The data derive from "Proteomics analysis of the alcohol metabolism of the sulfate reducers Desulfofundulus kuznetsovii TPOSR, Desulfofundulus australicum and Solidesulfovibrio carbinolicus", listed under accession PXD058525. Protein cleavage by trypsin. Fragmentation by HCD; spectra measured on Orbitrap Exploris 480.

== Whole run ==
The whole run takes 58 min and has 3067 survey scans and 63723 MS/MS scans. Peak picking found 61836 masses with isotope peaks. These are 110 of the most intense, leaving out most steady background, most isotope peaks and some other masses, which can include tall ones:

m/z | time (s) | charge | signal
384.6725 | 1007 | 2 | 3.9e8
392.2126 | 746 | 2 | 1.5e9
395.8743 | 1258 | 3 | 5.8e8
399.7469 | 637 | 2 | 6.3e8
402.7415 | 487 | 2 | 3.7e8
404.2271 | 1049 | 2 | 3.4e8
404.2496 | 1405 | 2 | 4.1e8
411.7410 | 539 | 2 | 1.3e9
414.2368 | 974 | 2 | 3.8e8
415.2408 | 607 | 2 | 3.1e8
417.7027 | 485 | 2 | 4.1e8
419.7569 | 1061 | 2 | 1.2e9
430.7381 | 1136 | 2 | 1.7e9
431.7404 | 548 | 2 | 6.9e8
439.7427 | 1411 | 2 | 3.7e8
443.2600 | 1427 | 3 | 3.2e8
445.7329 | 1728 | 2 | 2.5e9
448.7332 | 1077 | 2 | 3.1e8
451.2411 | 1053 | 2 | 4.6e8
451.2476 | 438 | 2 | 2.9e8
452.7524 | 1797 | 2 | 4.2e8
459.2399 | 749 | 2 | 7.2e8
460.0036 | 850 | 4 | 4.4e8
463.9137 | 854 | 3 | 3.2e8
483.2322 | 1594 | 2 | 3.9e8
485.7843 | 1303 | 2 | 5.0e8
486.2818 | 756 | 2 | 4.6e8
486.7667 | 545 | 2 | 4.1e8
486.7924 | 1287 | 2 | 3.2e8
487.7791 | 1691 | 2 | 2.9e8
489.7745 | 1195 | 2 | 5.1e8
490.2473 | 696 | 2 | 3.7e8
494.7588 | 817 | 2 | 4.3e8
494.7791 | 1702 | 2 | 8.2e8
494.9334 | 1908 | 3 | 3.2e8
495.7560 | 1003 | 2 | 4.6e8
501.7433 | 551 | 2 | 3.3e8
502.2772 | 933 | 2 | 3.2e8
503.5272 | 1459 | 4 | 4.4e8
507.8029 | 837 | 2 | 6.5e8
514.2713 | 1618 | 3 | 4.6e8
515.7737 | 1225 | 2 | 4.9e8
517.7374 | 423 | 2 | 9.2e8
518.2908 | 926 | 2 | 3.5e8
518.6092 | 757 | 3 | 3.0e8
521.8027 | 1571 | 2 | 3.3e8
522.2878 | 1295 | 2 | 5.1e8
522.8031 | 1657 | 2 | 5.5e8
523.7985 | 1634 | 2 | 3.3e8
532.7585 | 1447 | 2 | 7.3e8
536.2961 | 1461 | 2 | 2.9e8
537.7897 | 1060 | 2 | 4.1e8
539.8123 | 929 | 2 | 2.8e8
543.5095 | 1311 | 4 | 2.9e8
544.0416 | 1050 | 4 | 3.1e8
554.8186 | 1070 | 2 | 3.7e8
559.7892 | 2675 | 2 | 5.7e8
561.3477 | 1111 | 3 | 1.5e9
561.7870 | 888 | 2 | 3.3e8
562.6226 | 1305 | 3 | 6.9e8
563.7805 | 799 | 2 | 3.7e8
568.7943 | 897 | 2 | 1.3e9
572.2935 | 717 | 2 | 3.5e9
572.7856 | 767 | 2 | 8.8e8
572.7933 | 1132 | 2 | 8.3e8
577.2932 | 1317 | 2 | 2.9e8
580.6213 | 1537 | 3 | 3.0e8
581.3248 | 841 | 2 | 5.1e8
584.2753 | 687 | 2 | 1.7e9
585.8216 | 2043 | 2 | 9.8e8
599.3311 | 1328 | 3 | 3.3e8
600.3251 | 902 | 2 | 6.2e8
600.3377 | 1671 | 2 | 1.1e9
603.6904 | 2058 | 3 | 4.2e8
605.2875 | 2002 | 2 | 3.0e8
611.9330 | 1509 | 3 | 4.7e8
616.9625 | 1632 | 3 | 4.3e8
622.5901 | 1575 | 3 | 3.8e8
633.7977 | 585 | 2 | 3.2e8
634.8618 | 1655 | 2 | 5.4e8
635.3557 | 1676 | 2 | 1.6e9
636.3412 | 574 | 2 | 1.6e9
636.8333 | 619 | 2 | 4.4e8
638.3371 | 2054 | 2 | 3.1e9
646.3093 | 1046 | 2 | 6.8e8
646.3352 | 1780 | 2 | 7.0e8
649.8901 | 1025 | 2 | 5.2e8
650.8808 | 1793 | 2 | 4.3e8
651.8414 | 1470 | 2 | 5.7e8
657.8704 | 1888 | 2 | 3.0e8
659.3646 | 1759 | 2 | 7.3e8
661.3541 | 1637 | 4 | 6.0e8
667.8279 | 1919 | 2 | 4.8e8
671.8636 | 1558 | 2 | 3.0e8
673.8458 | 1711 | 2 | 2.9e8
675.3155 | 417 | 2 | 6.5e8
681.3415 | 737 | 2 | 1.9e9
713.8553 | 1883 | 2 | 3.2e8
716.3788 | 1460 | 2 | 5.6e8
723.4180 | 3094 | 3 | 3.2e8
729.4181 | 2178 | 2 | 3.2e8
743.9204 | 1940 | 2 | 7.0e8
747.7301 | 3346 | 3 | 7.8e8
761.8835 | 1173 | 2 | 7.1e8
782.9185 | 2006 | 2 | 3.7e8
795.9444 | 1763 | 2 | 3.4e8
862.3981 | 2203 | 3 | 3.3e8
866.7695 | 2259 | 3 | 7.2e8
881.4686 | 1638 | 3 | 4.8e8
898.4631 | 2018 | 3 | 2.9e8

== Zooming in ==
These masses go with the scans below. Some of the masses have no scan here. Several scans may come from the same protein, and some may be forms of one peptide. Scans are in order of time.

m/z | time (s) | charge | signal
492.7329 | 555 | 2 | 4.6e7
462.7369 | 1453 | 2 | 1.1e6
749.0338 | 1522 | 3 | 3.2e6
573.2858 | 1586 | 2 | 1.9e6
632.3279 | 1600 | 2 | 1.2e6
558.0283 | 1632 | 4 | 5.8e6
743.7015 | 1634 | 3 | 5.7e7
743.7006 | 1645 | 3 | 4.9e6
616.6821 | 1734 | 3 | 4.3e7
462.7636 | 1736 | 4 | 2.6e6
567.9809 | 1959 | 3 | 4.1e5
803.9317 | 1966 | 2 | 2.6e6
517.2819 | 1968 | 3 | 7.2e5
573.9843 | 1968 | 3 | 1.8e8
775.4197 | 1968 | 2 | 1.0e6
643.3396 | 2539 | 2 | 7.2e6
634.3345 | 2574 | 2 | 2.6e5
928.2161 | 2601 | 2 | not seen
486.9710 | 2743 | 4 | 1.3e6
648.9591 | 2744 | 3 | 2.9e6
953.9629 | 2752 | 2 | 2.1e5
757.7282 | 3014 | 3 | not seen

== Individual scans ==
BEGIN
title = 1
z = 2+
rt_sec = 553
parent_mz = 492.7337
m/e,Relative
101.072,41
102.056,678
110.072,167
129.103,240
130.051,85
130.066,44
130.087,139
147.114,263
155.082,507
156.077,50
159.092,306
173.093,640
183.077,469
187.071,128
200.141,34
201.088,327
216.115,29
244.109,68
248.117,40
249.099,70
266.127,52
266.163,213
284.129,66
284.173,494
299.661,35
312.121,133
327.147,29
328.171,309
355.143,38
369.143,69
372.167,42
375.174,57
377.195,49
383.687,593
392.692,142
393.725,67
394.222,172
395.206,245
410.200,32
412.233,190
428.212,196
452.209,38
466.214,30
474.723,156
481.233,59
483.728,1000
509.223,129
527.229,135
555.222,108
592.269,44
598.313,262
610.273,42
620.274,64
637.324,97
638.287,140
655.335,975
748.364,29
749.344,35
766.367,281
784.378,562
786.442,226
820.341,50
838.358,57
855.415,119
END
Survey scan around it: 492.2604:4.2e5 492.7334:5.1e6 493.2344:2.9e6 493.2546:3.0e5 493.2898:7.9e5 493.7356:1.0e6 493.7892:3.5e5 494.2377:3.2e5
Marked peaks: y1 147.114, y2 284.173, y3 412.233, y4 598.313, y4(2+) 299.661, y5 655.335, y5(2+) 328.171, y6 784.378, y6(2+) 392.692, y7 855.415, y7(2+) 428.212, b2 201.088, b7 838.358, y1-H2O 129.103, y1-NH3 130.087, y2-H2O 266.163, y3-H2O 394.222, y3-NH3 395.206, y6-H2O 766.367, y6-H2O(2+) 383.687, b2-H2O 183.077, b3-H2O 312.121, b4-H2O 369.143, b5-H2O 555.222, b7-H2O 820.341, a1 102.056, a2 173.093, precursor-H2O(2+) 483.728, int. EG 187.071, int. GW-CO 216.115, int. GW 244.109, int. QH 266.127, int. GWQ 372.167, int. WQH 452.209, Q immonium 101.072, H immonium 110.072, W immonium 159.092
Peptide call: EAEGWQHK (0.99)
From: Hydrogenase (C3Y92_00585, A0A4P6HHI9, Solidesulfovibrio carbinolicus)

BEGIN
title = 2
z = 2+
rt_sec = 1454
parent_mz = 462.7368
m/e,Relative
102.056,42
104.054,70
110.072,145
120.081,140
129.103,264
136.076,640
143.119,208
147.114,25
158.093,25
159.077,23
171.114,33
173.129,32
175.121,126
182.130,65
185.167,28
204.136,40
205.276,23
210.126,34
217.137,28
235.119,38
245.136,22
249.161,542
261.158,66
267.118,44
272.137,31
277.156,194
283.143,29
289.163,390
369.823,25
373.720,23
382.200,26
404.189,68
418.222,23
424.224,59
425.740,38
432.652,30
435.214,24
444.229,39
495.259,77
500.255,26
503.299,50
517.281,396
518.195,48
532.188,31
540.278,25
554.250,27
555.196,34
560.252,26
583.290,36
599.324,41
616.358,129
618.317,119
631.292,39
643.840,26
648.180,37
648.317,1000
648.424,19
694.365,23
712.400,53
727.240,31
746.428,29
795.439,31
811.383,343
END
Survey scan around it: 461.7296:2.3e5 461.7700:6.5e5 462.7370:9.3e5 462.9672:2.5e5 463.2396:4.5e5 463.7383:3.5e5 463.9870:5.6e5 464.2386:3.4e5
Marked peaks: y1 175.121, y2 289.163, y3 404.189, y4 517.281, y5 648.317, y6 811.383, b2 277.156, y1-NH3 158.093, y2-NH3 272.137, y4-NH3 500.255, y5-NH3 631.292, a2 249.161, M immonium 104.054, Y immonium 136.076
Peptide call: LYMLDNR (0.99)
From: Hydrogenase (C3Y92_00585, A0A4P6HHI9, Solidesulfovibrio carbinolicus)

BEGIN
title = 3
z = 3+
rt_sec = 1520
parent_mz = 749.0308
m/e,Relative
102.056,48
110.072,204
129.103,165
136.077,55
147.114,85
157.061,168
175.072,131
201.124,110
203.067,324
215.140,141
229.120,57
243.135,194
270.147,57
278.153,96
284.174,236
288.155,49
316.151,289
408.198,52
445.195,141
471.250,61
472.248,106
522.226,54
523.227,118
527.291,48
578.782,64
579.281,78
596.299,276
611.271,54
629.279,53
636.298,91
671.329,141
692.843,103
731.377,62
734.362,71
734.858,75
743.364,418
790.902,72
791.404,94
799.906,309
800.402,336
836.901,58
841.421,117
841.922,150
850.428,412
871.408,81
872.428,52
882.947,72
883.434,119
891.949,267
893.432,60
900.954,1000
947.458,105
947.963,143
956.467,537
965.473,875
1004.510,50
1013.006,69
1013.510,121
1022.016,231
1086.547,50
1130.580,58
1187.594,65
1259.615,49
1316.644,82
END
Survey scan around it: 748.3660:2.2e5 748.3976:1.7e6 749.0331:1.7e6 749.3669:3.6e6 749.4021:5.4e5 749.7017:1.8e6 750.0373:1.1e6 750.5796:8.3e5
Marked peaks: y1 147.114, y2 284.174, y5 671.329, y7 871.408, y9(2+) 578.782, y10(2+) 636.298, y11(2+) 692.843, y12(2+) 743.364, y13(2+) 799.906, y14(2+) 850.428, y15(2+) 900.954, y16(2+) 965.473, y17(2+) 1022.016, b2 203.067, b3 316.151, b4 445.195, y1-H2O 129.103, y4-H2O 596.299, y12-H2O(2+) 734.362, y12-NH3(2+) 734.858, y13-H2O(2+) 790.902, y14-H2O(2+) 841.421, y14-NH3(2+) 841.922, y15-H2O(2+) 891.949, y16-H2O(2+) 956.467, y17-H2O(2+) 1013.006, y17-NH3(2+) 1013.510, b6-H2O 629.279, a2 175.072, a3 288.155, int. DI-CO 201.124, int. TL 215.140, int. DI 229.120, int. IE 243.135, E immonium 102.056, H immonium 110.072, y9(2+) M+1 579.281, y13-H2O(2+) M+1 791.404, y13(2+) M+1 800.402
Peptide call: SDIETTLTIDREAEGW[+15.9949]QHK (0.70); alternatively other (0.30)
From: Hydrogenase (C3Y92_00585, A0A4P6HHI9, Solidesulfovibrio carbinolicus), if the peptide is right

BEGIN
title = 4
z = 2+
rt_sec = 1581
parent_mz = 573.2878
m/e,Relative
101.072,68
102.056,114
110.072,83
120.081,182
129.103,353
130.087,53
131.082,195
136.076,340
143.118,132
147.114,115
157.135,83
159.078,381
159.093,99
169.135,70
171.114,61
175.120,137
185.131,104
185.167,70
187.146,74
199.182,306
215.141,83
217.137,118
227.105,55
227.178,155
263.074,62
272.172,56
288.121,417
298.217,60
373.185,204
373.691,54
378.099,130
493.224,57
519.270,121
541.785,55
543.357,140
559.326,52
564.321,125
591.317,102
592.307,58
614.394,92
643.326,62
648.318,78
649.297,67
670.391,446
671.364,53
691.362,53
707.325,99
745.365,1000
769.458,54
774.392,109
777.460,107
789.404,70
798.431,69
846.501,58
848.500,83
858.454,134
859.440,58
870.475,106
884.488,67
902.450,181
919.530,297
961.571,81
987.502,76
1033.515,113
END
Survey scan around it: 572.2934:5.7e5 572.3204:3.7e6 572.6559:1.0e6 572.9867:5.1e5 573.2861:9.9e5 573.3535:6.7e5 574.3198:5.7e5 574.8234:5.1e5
Marked peaks: y1 175.120, y4 519.270, y5 648.318, y6 745.365, y6(2+) 373.185, y7 858.454, y8 987.502, b2 159.078, b3 288.121, a2 131.082, E immonium 102.056, W immonium 159.093
Peptide call: SAELPEWTGR (0.99)
From: Hydrogenase (C3Y92_00585, A0A4P6HHI9, Solidesulfovibrio carbinolicus)

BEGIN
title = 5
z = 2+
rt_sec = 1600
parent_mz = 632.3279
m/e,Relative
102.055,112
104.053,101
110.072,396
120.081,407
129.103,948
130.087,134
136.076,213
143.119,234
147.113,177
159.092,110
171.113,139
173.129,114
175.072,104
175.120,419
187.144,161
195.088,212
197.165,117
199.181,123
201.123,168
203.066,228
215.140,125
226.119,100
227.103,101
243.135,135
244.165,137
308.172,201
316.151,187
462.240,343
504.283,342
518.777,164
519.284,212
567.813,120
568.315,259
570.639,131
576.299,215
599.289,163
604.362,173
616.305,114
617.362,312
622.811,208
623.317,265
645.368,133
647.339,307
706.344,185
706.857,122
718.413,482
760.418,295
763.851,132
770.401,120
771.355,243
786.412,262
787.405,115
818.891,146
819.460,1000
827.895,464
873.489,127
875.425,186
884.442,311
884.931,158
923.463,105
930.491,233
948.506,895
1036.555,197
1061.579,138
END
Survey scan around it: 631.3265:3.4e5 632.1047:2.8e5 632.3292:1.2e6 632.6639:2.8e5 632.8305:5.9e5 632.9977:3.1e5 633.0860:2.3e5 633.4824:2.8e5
Marked peaks: y1 175.120, y4 504.283, y5 617.362, y6 718.413, y7 819.460, y8 948.506, y9 1061.579, b2 203.066, b3 316.151, y8-H2O 930.491, a2 175.072, precursor-H2O(2+) 623.317, E immonium 102.055
Peptide call: SDIETTLTIDR (0.99)
From: Hydrogenase (C3Y92_00585, A0A4P6HHI9, Solidesulfovibrio carbinolicus)
Likely also present: RTATGEIGHLPYDKLIIATGSSPK [z=4] - y1 147.113, y2 244.165, y6 576.299, b6 616.305, y7 647.339, y8 760.418, b8 786.412, b10 1036.555

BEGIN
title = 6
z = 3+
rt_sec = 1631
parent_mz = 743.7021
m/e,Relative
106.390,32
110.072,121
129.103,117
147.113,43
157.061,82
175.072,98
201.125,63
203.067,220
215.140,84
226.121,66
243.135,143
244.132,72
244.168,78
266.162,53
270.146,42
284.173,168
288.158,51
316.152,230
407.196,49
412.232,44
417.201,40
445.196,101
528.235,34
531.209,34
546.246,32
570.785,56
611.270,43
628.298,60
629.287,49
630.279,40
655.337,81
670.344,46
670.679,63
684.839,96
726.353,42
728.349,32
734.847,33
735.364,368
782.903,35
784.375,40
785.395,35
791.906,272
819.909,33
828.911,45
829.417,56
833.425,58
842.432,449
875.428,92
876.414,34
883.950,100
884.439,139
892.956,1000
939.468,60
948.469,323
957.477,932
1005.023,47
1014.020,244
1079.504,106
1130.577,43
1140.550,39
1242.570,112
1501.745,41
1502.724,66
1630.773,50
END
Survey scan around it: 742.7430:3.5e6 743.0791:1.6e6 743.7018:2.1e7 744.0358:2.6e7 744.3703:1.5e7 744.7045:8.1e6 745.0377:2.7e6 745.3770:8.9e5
Compared with scan 5, the neutral mass is about 965.44 Da heavier. The peaks in common include that scan's b2 and b3. Shifted by that mass: scan 5's y1 to 1140.550 (y9 here).
Marked peaks: y1 147.113, y2 284.173, y3 412.232, y5 655.337, y6 784.375, y9 1140.550, y9(2+) 570.785, y10(2+) 628.298, y11(2+) 684.839, y12(2+) 735.364, y13(2+) 791.906, y14(2+) 842.432, y15(2+) 892.956, y16(2+) 957.477, y17(2+) 1014.020, b2 203.067, b3 316.152, b4 445.196, b5 546.246, y1-H2O 129.103, y2-H2O 266.162, y12-H2O(2+) 726.353, y13-H2O(2+) 782.903, y14-H2O(2+) 833.425, y15-H2O(2+) 883.950, y15-NH3(2+) 884.439, y16-H2O(2+) 948.469, y17-H2O(2+) 1005.023, b5-H2O 528.235, b6-H2O 629.287, a2 175.072, a3 288.158, a4 417.201, int. TL 215.140, int. IE 243.135, H immonium 110.072
Peptide call: SDIETTLTIDREAEGWQHK (0.99)
From: Hydrogenase (C3Y92_00585, A0A4P6HHI9, Solidesulfovibrio carbinolicus)

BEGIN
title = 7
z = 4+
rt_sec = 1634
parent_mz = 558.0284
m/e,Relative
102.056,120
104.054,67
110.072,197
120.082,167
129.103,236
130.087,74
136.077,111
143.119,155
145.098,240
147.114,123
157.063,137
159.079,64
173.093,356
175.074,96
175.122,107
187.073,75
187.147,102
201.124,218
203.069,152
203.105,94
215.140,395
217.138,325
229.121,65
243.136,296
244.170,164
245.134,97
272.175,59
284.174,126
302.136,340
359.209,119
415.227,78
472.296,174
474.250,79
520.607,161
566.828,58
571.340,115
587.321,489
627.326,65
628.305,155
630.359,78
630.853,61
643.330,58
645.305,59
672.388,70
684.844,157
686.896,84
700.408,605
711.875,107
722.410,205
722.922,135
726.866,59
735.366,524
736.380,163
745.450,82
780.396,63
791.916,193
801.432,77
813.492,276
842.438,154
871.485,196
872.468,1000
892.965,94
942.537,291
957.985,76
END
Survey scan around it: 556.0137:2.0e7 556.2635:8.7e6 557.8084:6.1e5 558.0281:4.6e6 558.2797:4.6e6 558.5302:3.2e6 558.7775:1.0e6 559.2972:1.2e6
The same neutral mass as scan 6, at another charge and at about the same time. The peaks in common include that scan's y1, y2, y10(2+), y11(2+), y12(2+), y13(2+), y14(2+) and y15(2+).
Marked peaks: y1 147.114, y2 284.174, y10(2+) 628.305, y11(2+) 684.844, y12(2+) 735.366, y13(2+) 791.916, y14(2+) 842.438, y15(2+) 892.965, b2 203.069, y1-H2O 129.103, y1-NH3 130.087, y12-NH3(2+) 726.866, a2 175.074, E immonium 102.056, H immonium 110.072
Peptide call: SDIETTLTIDREAEGWQHK (0.99)
From: Hydrogenase (C3Y92_00585, A0A4P6HHI9, Solidesulfovibrio carbinolicus)

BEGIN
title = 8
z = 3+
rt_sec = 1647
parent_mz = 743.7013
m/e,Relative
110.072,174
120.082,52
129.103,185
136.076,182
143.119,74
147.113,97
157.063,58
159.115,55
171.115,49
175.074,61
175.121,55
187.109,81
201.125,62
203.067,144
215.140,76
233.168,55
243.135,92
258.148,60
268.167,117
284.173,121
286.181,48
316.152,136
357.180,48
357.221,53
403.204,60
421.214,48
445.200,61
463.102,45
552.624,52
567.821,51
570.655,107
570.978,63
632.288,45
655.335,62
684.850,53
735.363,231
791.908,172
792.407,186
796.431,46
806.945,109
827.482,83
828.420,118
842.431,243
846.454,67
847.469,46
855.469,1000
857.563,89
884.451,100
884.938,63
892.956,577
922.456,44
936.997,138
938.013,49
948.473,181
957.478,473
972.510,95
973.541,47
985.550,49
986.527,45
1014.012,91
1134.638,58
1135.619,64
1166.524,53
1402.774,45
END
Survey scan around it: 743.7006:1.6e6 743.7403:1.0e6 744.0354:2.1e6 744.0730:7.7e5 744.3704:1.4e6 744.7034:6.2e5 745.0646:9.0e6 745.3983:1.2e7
The same precursor as scan 6 and at about the same time. Shared peaks include scan 6's y2, y5, y12(2+), y13(2+), y14(2+), y15(2+), y16(2+) and y17(2+).
Marked peaks: y1 147.113, y2 284.173, y5 655.335, y12(2+) 735.363, y13(2+) 791.908, y14(2+) 842.431, y15(2+) 892.956, y16(2+) 957.478, y17(2+) 1014.012, b2 203.067, b3 316.152, b4 445.200, y1-H2O 129.103, y16-H2O(2+) 948.473, a2 175.074, H immonium 110.072, y13(2+) M+1 792.407
Peptide call: SDIETTLTIDREAEGWQHK (0.99)
From: Hydrogenase (C3Y92_00585, A0A4P6HHI9, Solidesulfovibrio carbinolicus)

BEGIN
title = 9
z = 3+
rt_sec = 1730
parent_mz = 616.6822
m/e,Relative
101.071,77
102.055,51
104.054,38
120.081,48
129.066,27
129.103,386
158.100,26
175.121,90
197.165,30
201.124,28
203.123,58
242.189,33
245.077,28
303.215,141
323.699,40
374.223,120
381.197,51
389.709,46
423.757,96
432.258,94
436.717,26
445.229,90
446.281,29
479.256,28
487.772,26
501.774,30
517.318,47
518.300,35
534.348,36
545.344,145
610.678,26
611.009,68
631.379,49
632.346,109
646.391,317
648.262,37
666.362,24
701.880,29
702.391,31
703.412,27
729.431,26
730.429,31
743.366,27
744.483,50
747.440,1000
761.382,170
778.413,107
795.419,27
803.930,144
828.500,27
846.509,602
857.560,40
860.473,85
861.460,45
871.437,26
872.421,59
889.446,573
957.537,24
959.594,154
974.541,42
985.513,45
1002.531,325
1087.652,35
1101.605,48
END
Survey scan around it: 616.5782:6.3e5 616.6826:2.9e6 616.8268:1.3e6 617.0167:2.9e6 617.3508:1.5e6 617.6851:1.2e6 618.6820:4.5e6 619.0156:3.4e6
Marked peaks: y1 175.121, y2 303.215, y3 432.258, y4 545.344, y5 646.391, y5(2+) 323.699, y6 747.440, y6(2+) 374.223, y7 846.509, y7(2+) 423.757, y8 959.594, y9 1087.652, y11(2+) 666.362, y12(2+) 701.880, y14(2+) 803.930, y15(2+) 860.473, b2 242.189, b4 446.281, b5 517.318, b6 632.346, b7 761.382, b7(2+) 381.197, b8 889.446, b8(2+) 445.229, b9 1002.531, b9(2+) 501.774, b10 1101.605, y6-H2O 729.431, y7-H2O 828.500, y14-NH3(2+) 795.419, b8-H2O 871.437, b8-NH3 872.421, b8-NH3(2+) 436.717, b9-NH3 985.513, a9 974.541, precursor-H2O(3+) 610.678, precursor-NH3(3+) 611.009, int. VT 201.124, int. DE 245.077, Q immonium 101.071, E immonium 102.055, F immonium 120.081
Peptide call: KLGFADEQIVTTLEKR (0.99)
From: Hydrogenase (C3Y92_00585, A0A4P6HHI9, Solidesulfovibrio carbinolicus)

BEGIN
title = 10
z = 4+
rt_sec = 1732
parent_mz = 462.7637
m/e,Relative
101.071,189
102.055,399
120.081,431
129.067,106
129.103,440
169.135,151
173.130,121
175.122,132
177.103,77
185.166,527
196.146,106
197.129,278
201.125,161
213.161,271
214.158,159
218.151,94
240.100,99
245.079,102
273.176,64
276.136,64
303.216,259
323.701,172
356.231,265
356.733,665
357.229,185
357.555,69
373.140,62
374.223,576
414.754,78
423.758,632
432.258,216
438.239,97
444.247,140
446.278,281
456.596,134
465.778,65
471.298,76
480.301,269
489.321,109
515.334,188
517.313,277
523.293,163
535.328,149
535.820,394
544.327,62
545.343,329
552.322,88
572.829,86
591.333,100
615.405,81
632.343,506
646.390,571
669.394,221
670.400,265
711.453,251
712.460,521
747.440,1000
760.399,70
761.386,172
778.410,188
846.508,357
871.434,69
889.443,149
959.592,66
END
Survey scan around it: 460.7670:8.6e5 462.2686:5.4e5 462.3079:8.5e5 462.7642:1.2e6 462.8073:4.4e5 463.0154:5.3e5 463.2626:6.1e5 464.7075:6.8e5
Same neutral mass as scan 9, at another charge and at about the same time. Recurring here: that scan's y4, y5, y5(2+), y6, y6(2+), y7, y7(2+) and y8.
Marked peaks: y1 175.122, y2 303.216, y3 432.258, y4 545.343, y4(2+) 273.176, y5 646.390, y5(2+) 323.701, y6 747.440, y6(2+) 374.223, y7 846.508, y7(2+) 423.758, y8 959.592, y8(2+) 480.301, y9(2+) 544.327, b4 446.278, b5 517.313, b6 632.343, b7 761.386, b8 889.443, y7-H2O(2+) 414.754, y8-H2O(2+) 471.298, y9-H2O(2+) 535.328, y9-NH3(2+) 535.820, b8-H2O 871.434, a5 489.321, int. VT-CO 173.130, int. IV-CO 185.166, int. VT 201.125, int. IV 213.161, int. DE 245.079, int. GFA 276.136, int. DEQ 373.140, Q immonium 101.071, E immonium 102.055, F immonium 120.081
Peptide call: KLGFADEQIVTTLEKR (0.99)
From: Hydrogenase (C3Y92_00585, A0A4P6HHI9, Solidesulfovibrio carbinolicus)

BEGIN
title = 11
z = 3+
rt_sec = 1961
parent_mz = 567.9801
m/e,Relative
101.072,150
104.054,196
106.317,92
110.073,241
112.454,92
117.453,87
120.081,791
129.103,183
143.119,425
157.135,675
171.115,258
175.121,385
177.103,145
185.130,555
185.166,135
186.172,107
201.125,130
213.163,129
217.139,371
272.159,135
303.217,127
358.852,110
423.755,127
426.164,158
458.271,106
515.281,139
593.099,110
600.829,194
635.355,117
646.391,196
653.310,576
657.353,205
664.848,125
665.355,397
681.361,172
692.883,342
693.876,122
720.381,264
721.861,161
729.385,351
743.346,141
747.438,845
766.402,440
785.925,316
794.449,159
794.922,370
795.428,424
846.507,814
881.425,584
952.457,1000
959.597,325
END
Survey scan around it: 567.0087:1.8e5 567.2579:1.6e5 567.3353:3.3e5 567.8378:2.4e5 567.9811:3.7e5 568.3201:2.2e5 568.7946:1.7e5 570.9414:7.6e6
Compared with scan 9, this peptide measures about 146.11 Da lighter. Recurring here: that scan's y1, y2, y5, y6, y7, y7(2+) and y8. Moved by the same mass: that scan's b8 to 743.346 (b7 here).
Marked peaks: y1 175.121, y2 303.217, y5 646.391, y6 747.438, y7 846.507, y7(2+) 423.755, y8 959.597, y11(2+) 657.353, y12(2+) 692.883, y13(2+) 766.402, y14(2+) 794.922, b2 171.115, b7 743.346, y14-H2O(2+) 785.925, a2 143.119, int. VT 201.125, int. AD[-18.0106]EQ 426.164, Q immonium 101.072, F immonium 120.081, y14(2+) M+1 795.428
Peptide call: LGFAD[-18.0106]EQIVTTLEKR (0.65); alternatively LGFADE[-18.0106]QIVTTLEKR (0.25)
Localization is not certain.
From: Hydrogenase (C3Y92_00585, A0A4P6HHI9, Solidesulfovibrio carbinolicus)

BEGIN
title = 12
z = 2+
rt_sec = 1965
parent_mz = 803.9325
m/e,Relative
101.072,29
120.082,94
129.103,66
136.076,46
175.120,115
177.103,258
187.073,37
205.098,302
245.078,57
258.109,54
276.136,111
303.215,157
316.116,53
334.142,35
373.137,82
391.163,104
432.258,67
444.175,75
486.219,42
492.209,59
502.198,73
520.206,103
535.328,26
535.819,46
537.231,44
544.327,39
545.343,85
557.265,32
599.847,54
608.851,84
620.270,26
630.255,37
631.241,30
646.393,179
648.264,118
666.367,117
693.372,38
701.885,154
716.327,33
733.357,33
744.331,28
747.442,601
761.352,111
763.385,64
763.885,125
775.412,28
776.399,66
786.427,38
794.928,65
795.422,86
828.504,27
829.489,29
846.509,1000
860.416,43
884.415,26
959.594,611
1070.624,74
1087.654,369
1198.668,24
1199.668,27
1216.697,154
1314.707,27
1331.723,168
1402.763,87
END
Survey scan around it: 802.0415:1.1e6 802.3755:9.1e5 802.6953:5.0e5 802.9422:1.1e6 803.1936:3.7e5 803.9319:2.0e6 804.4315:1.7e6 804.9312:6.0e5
Compared with scan 9, this peptide measures about 241.17 Da lighter. The peaks in common include that scan's y4, y5, y6, y7, y8, y9, y11(2+) and y12(2+). Shifted by that mass: that scan's b5 to 276.136 (b3 here), b6 to 391.163 (b4 here), b7 to 520.206 (b5 here), b8 to 648.264 (b6 here), b9 to 761.352 (b7 here).
Marked peaks: y1 175.120, y2 303.215, y3 432.258, y4 545.343, y5 646.393, y6 747.442, y7 846.509, y8 959.594, y9 1087.654, y9(2+) 544.327, y10 1216.697, y10(2+) 608.851, y11 1331.723, y11(2+) 666.367, y12 1402.763, y12(2+) 701.885, y13(2+) 775.412, b2 205.098, b3 276.136, b4 391.163, b5 520.206, b6 648.264, b7 761.352, b8 860.416, y7-H2O 828.504, y7-NH3 829.489, y9-NH3 1070.624, y9-H2O(2+) 535.328, y9-NH3(2+) 535.819, y10-NH3 1199.668, y10-H2O(2+) 599.847, y11-NH3 1314.707, y12-NH3(2+) 693.372, b5-H2O 502.198, b6-H2O 630.255, b6-NH3 631.241, a2 177.103, a5 492.209, a6 620.270, a7 733.357, precursor-H2O(2+) 794.928, precursor-NH3(2+) 795.422, int. AD 187.073, int. DE 245.078, int. EQ 258.109, int. ADE 316.116, int. FAD 334.142, int. DEQ 373.137, int. ADEQ 444.175, int. DEQI 486.219, Q immonium 101.072, F immonium 120.082
Peptide call: GFADEQIVTTLEKR (0.99)
From: Hydrogenase (C3Y92_00585, A0A4P6HHI9, Solidesulfovibrio carbinolicus)

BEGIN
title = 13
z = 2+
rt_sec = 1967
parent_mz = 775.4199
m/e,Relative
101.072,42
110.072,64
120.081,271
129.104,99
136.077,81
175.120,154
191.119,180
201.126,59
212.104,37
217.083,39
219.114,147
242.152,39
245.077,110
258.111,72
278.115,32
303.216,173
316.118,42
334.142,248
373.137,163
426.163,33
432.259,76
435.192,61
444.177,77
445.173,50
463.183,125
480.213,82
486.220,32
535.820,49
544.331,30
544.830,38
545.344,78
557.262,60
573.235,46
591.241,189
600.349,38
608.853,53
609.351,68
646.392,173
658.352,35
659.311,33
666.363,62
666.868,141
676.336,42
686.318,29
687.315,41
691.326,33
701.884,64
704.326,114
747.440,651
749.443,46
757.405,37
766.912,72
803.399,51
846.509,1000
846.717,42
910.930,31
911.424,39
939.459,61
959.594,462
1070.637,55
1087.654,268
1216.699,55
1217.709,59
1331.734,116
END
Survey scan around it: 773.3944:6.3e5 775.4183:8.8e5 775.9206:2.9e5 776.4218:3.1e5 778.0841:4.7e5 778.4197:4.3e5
Against scan 12, the neutral mass is about 57.03 Da lighter. Recurring here: scan 12's y8, y9, y9(2+), y10, y10(2+), y11, y11(2+) and y12(2+). Shifted by that mass: that scan's b3 to 219.114 (b2 here), b4 to 334.142 (b3 here), b5 to 463.183 (b4 here), b6 to 591.241 (b5 here), b7 to 704.326 (b6 here).
Marked peaks: y1 175.120, y2 303.216, y3 432.259, y4 545.344, y5 646.392, y6 747.440, y7 846.509, y8 959.594, y9 1087.654, y9(2+) 544.331, y10 1216.699, y10(2+) 608.853, y11 1331.734, y11(2+) 666.363, y12(2+) 701.884, b2 219.114, b3 334.142, b4 463.183, b5 591.241, b6 704.326, b7 803.399, y9-NH3(2+) 535.820, b4-H2O 445.173, b5-H2O 573.235, b6-H2O 686.318, a2 191.119, a4 435.192, a6 676.336, precursor-NH3(2+) 766.912, int. VT 201.126, int. DE-CO 217.083, int. QI 242.152, int. DE 245.077, int. EQ 258.111, int. ADE 316.118, int. DEQ 373.137, int. ADEQ 444.177, int. DEQI 486.220, Q immonium 101.072, F immonium 120.081, y9(2+) M+1 544.830, y10(2+) M+1 609.351, y10 M+1 1217.709
Peptide call: FADEQIVTTLEKR (0.99)
From: Hydrogenase (C3Y92_00585, A0A4P6HHI9, Solidesulfovibrio carbinolicus)

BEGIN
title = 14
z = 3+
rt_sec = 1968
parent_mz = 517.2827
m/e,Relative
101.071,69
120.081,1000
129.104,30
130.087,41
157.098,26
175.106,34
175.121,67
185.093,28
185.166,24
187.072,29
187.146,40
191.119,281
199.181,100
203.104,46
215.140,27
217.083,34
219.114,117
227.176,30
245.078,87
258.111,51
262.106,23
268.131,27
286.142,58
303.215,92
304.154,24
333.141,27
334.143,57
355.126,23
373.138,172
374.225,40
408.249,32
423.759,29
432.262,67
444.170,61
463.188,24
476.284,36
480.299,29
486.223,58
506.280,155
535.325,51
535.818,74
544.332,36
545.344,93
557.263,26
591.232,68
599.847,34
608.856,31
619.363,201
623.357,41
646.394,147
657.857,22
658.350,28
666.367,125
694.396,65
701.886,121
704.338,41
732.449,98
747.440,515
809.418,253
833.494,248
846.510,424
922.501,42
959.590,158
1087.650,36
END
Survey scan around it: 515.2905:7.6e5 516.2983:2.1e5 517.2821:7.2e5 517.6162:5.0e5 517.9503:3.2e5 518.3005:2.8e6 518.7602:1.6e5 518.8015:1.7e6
The same neutral mass as scan 13, at another charge and at about the same time. Shared peaks include scan 13's y6, y7, y8, y9, y9(2+), y10(2+), y11(2+) and y12(2+).
Marked peaks: y1 175.121, y2 303.215, y3 432.262, y4 545.344, y5 646.394, y6 747.440, y6(2+) 374.225, y7 846.510, y7(2+) 423.759, y8 959.590, y8(2+) 480.299, y9 1087.650, y9(2+) 544.332, y10(2+) 608.856, y11(2+) 666.367, y12(2+) 701.886, b2 219.114, b3 334.143, b4 463.188, b6 704.338, y9-H2O(2+) 535.325, y9-NH3(2+) 535.818, y10-H2O(2+) 599.847, y11-NH3(2+) 657.857, a2 191.119, int. TT-H2O 185.093, int. AD 187.072, int. TL-CO 187.146, int. TT 203.104, int. TL 215.140, int. DE-CO 217.083, int. DE 245.078, int. EQ 258.111, int. DEQ-H2O 355.126, int. DEQ 373.138, int. DEQI 486.223, Q immonium 101.071, F immonium 120.081
Peptide call: FADEQIVTTLEKR (0.99)
From: Hydrogenase (C3Y92_00585, A0A4P6HHI9, Solidesulfovibrio carbinolicus)

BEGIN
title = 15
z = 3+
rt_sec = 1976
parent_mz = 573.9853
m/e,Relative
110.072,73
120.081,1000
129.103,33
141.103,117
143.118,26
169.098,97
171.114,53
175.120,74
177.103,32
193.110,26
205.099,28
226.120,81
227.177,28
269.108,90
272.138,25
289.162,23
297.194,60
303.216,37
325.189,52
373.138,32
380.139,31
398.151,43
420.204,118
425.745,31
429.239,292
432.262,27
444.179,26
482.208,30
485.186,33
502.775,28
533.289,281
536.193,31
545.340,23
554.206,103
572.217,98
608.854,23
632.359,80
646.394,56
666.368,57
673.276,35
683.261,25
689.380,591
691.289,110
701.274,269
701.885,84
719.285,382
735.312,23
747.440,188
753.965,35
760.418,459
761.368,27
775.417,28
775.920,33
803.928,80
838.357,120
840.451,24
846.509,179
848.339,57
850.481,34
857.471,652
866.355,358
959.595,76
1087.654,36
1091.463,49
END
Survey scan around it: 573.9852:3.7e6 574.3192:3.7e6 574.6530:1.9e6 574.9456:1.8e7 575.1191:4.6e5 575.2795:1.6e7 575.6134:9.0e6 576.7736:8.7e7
Relative to scan 12, the neutral mass is about 113.08 Da heavier. Recurring here: that scan's y6, y7, y8, y9, y10(2+), y11(2+), y12(2+) and y13(2+).
Marked peaks: y1 175.120, y2 303.216, y3 432.262, y4 545.340, y5 646.394, y6 747.440, y7 846.509, y8 959.595, y9 1087.654, y10(2+) 608.854, y11(2+) 666.368, y12(2+) 701.885, y13(2+) 775.417, y14(2+) 803.928, b2 171.114, a2 143.118, int. DEQ 373.138, F immonium 120.081, y13(2+) M+1 775.920
Peptide call: LGFADEQIVTTLEKR (0.99)
From: Hydrogenase (C3Y92_00585, A0A4P6HHI9, Solidesulfovibrio carbinolicus)
Likely also present: HMESSFFPAGVIMNR [z=3] - b2 269.108, y2 289.162, b3 398.151, y3 420.204, b4 485.186, y4 533.289, b5 572.217, y5 632.359, y6 689.380, b6 719.285, y7 760.418, y8 857.471, b7 866.355, b10 1091.463

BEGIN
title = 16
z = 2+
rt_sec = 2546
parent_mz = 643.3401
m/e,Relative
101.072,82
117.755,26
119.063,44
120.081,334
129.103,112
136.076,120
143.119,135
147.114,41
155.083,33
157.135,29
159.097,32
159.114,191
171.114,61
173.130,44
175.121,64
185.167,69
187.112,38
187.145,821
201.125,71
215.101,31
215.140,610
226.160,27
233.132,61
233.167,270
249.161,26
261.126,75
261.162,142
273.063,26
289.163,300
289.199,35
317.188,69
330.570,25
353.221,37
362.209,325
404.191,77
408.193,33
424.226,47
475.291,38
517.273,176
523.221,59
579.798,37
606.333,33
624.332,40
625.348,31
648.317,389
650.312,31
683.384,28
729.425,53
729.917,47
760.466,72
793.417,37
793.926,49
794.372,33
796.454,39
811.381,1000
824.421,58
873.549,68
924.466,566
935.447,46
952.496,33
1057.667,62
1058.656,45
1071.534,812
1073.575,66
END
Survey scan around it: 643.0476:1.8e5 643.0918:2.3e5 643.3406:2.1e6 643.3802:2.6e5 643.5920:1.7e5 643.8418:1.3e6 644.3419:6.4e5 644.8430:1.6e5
Against scan 2, the neutral mass is about 361.21 Da heavier. The peaks in common include scan 2's y1, y2, y3, y4, y5 and y6.
Marked peaks: y1 175.121, y2 289.163, y3 404.191, y4 517.273, y5 648.317, y6 811.381, y7 924.466, y8 1071.534, b2 215.140, b3 362.209, b4 475.291, a2 187.145, int. LF-CO 233.167, int. LF 261.162, int. FLY 424.226, F immonium 120.081, Y immonium 136.076
Peptide call: TLFLYMLDNR (0.99)
From: Hydrogenase (C3Y92_00585, A0A4P6HHI9, Solidesulfovibrio carbinolicus)

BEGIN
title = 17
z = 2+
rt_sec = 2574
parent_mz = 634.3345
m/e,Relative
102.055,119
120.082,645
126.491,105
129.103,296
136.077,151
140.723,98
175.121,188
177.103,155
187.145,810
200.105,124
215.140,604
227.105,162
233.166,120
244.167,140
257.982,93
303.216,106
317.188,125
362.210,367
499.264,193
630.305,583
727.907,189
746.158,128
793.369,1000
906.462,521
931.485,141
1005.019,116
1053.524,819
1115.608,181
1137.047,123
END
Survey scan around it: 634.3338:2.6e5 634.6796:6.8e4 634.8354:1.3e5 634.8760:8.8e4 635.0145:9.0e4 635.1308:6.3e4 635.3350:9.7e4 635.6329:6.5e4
Relative to scan 16, this peptide measures about 18.01 Da lighter. Recurring here: scan 16's b2, b3 and y1. Shifted by that mass: that scan's y4 to 499.264, y5 to 630.305, y6 to 793.369, y7 to 906.462, y8 to 1053.524.
Marked peaks: y1 175.121, y4 499.264, y5 630.305, y6 793.369, y7 906.462, y8 1053.524, b2 215.140, b3 362.210, a2 187.145, F immonium 120.082, Y immonium 136.077
Peptide call: TLFLYMLD[-18.0106]NR (0.85); alternatively other (0.15)
From: Hydrogenase (C3Y92_00585, A0A4P6HHI9, Solidesulfovibrio carbinolicus)

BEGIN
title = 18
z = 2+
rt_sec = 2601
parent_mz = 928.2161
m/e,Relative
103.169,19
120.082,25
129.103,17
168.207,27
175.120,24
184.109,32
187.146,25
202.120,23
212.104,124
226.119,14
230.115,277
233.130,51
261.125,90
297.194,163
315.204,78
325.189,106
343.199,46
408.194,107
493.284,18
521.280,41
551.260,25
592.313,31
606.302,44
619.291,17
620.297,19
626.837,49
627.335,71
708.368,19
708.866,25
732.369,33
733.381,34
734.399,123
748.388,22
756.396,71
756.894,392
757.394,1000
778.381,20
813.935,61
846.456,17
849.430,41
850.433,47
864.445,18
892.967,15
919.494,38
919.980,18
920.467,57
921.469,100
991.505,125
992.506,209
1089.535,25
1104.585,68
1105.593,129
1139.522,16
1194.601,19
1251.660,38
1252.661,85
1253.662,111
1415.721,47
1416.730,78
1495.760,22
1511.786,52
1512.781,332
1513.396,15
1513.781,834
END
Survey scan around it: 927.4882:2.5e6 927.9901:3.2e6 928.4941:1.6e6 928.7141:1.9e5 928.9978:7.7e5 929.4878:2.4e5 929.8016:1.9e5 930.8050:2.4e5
Marked peaks: none made
Peptide call: no confident match

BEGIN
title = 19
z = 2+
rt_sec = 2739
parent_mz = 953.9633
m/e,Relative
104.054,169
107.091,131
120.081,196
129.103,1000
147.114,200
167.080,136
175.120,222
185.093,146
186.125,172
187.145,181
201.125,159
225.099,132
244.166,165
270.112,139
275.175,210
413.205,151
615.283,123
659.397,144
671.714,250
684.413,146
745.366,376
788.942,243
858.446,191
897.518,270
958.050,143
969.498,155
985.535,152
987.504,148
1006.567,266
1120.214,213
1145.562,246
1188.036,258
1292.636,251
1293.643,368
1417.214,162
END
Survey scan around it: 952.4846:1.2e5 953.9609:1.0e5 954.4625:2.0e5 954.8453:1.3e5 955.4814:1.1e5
Relative to scan 4, this peptide measures about 761.35 Da heavier. Shared peaks include that scan's y1, y6 and y7.
Marked peaks: y1 175.120, y6 745.366, y7 858.446, y10 1145.562, y11 1292.636, b2 185.093, b4 413.205, b6 615.283, b2-H2O 167.080, M immonium 104.054, F immonium 120.081, y11 M+1 1293.643
Peptide call: SPLDMAFSAELPEWTGR (0.99)
From: Hydrogenase (C3Y92_00585, A0A4P6HHI9, Solidesulfovibrio carbinolicus)

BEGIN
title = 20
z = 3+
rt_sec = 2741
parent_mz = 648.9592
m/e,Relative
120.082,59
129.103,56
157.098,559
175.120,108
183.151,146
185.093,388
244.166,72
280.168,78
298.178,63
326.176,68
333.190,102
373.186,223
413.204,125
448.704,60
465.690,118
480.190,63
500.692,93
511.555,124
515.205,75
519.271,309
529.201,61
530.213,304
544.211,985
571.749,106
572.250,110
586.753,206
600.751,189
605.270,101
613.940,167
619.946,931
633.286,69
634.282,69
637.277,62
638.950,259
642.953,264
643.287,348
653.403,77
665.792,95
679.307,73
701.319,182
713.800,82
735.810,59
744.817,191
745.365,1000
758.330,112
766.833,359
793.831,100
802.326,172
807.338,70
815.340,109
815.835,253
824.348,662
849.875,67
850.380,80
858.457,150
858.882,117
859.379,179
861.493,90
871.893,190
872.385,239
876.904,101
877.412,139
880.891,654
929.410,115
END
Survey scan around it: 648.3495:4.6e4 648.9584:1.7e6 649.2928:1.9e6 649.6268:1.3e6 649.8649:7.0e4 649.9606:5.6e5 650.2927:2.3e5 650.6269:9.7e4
Relative to scan 19, the neutral mass is about 37.94 Da heavier. Shared peaks include scan 19's b2, b4, y1, y6 and y7.
Marked peaks: y1 175.120, y3 333.190, y4 519.271, y6 745.365, y6(2+) 373.186, y7 858.457, y11(2+) 665.792, y12(2+) 701.319, y13(2+) 766.833, y14(2+) 824.348, y15(2+) 880.891, y16(2+) 929.410, y16(3+) 619.946, b2 185.093, b3 298.178, b4 413.204, y14-H2O(2+) 815.340, y14-NH3(2+) 815.835, y15-H2O(2+) 871.893, b3-H2O 280.168, a2 157.098, precursor-H2O(3+) 642.953, precursor-NH3(3+) 643.287, F immonium 120.082
Peptide call: SPLDMAFSAELPEWTGR + a calcium ion in place of two protons (+37.947 Da) (site open) (0.90)
From: Hydrogenase (C3Y92_00585, A0A4P6HHI9, Solidesulfovibrio carbinolicus)

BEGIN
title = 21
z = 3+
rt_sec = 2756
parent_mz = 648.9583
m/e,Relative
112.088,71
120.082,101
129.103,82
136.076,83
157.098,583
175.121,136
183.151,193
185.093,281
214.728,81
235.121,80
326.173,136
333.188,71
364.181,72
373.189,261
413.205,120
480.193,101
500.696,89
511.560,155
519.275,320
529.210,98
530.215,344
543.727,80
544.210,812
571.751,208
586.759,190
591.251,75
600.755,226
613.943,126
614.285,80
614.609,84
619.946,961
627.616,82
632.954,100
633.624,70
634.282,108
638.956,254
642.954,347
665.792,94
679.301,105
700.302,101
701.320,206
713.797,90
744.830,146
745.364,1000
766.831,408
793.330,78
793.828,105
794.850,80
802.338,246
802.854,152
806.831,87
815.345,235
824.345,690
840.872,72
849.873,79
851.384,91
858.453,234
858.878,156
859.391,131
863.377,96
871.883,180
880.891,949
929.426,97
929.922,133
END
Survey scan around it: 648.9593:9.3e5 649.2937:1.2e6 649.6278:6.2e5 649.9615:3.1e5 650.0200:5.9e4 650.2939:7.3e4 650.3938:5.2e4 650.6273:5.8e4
Same precursor as scan 20 and at about the same time. Shared peaks include scan 20's y7, y11(2+), y12(2+), y13(2+), y14(2+), y15(2+), y16(2+) and y16(3+).
Marked peaks: y1 175.121, y3 333.188, y4 519.275, y6 745.364, y6(2+) 373.189, y7 858.453, y11(2+) 665.792, y12(2+) 701.320, y13(2+) 766.831, y14(2+) 824.345, y15(2+) 880.891, y16(2+) 929.426, y16(3+) 619.946, b2 185.093, b4 413.205, y6-H2O(2+) 364.181, y14-H2O(2+) 815.345, y15-H2O(2+) 871.883, a2 157.098, precursor-H2O(3+) 642.954, int. PLD 326.173, R-NH3 immonium 112.088, F immonium 120.082, y16(2+) M+1 929.922
Peptide call: SPLDMAFSAELPEWTGR plus a calcium ion in place of two protons (+37.947 Da), site not determined (0.90)
From: Hydrogenase (C3Y92_00585, A0A4P6HHI9, Solidesulfovibrio carbinolicus)

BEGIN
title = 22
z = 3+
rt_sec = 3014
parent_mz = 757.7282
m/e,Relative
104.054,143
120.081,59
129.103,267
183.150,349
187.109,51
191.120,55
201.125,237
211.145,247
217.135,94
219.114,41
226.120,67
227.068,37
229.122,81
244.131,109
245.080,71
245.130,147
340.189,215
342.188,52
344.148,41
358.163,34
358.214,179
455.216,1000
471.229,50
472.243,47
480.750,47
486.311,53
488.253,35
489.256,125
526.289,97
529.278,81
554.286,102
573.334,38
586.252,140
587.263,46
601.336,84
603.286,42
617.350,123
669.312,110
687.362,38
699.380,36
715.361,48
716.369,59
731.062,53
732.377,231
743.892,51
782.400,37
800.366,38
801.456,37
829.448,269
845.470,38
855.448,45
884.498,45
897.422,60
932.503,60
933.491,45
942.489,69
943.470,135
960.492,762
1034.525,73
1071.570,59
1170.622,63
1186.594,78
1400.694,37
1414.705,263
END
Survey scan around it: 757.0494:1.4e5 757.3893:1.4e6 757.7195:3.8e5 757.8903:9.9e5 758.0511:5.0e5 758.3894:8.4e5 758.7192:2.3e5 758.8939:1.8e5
Marked peaks: none made
Peptide call: unknown

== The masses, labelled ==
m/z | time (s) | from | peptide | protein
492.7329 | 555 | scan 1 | EAEGWQHK | Hydrogenase (A0A4P6HHI9)
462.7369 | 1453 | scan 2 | LYMLDNR | Hydrogenase (A0A4P6HHI9)
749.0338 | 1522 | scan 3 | SDIETTLTIDREAEGW[+15.9949]QHK (uncertain) | Hydrogenase (A0A4P6HHI9), if the peptide is right
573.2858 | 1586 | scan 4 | SAELPEWTGR | Hydrogenase (A0A4P6HHI9)
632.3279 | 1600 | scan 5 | SDIETTLTIDR | Hydrogenase (A0A4P6HHI9)
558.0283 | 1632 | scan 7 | SDIETTLTIDREAEGWQHK | Hydrogenase (A0A4P6HHI9)
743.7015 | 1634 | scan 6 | SDIETTLTIDREAEGWQHK | Hydrogenase (A0A4P6HHI9)
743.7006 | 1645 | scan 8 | SDIETTLTIDREAEGWQHK | Hydrogenase (A0A4P6HHI9)
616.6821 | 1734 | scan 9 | KLGFADEQIVTTLEKR | Hydrogenase (A0A4P6HHI9)
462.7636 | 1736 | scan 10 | KLGFADEQIVTTLEKR | Hydrogenase (A0A4P6HHI9)
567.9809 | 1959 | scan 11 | LGFAD[-18.0106]EQIVTTLEKR (site uncertain) | Hydrogenase (A0A4P6HHI9)
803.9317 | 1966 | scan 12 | GFADEQIVTTLEKR | Hydrogenase (A0A4P6HHI9)
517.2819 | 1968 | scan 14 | FADEQIVTTLEKR | Hydrogenase (A0A4P6HHI9)
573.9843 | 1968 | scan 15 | LGFADEQIVTTLEKR | Hydrogenase (A0A4P6HHI9)
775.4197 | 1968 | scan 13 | FADEQIVTTLEKR | Hydrogenase (A0A4P6HHI9)
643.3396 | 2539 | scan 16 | TLFLYMLDNR | Hydrogenase (A0A4P6HHI9)
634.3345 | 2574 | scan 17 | TLFLYMLD[-18.0106]NR | Hydrogenase (A0A4P6HHI9)
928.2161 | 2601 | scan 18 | no label | -
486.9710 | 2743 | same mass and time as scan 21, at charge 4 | SPLDMAFSAELPEWTGR and a calcium ion in place of two protons (+37.947 Da), position not fixed by the fragments | Hydrogenase (A0A4P6HHI9)
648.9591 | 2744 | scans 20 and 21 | SPLDMAFSAELPEWTGR with a calcium ion in place of two protons (+37.947 Da) (unlocalised) | Hydrogenase (A0A4P6HHI9)
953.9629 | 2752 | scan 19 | SPLDMAFSAELPEWTGR | Hydrogenase (A0A4P6HHI9)
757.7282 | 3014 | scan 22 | no label | -

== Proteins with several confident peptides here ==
- Scans 1, 2, 4, 5, 6, 7, 8, 9, 10, 11, 12, 13, 14, 15, 16, 17, 19, 20 and 21: 11 peptides of Hydrogenase (C3Y92_00585, A0A4P6HHI9, Solidesulfovibrio carbinolicus). These scans cover residues 130-139, 153-188 and 226-241 of its 278 residues. Scan 3 may belong here too.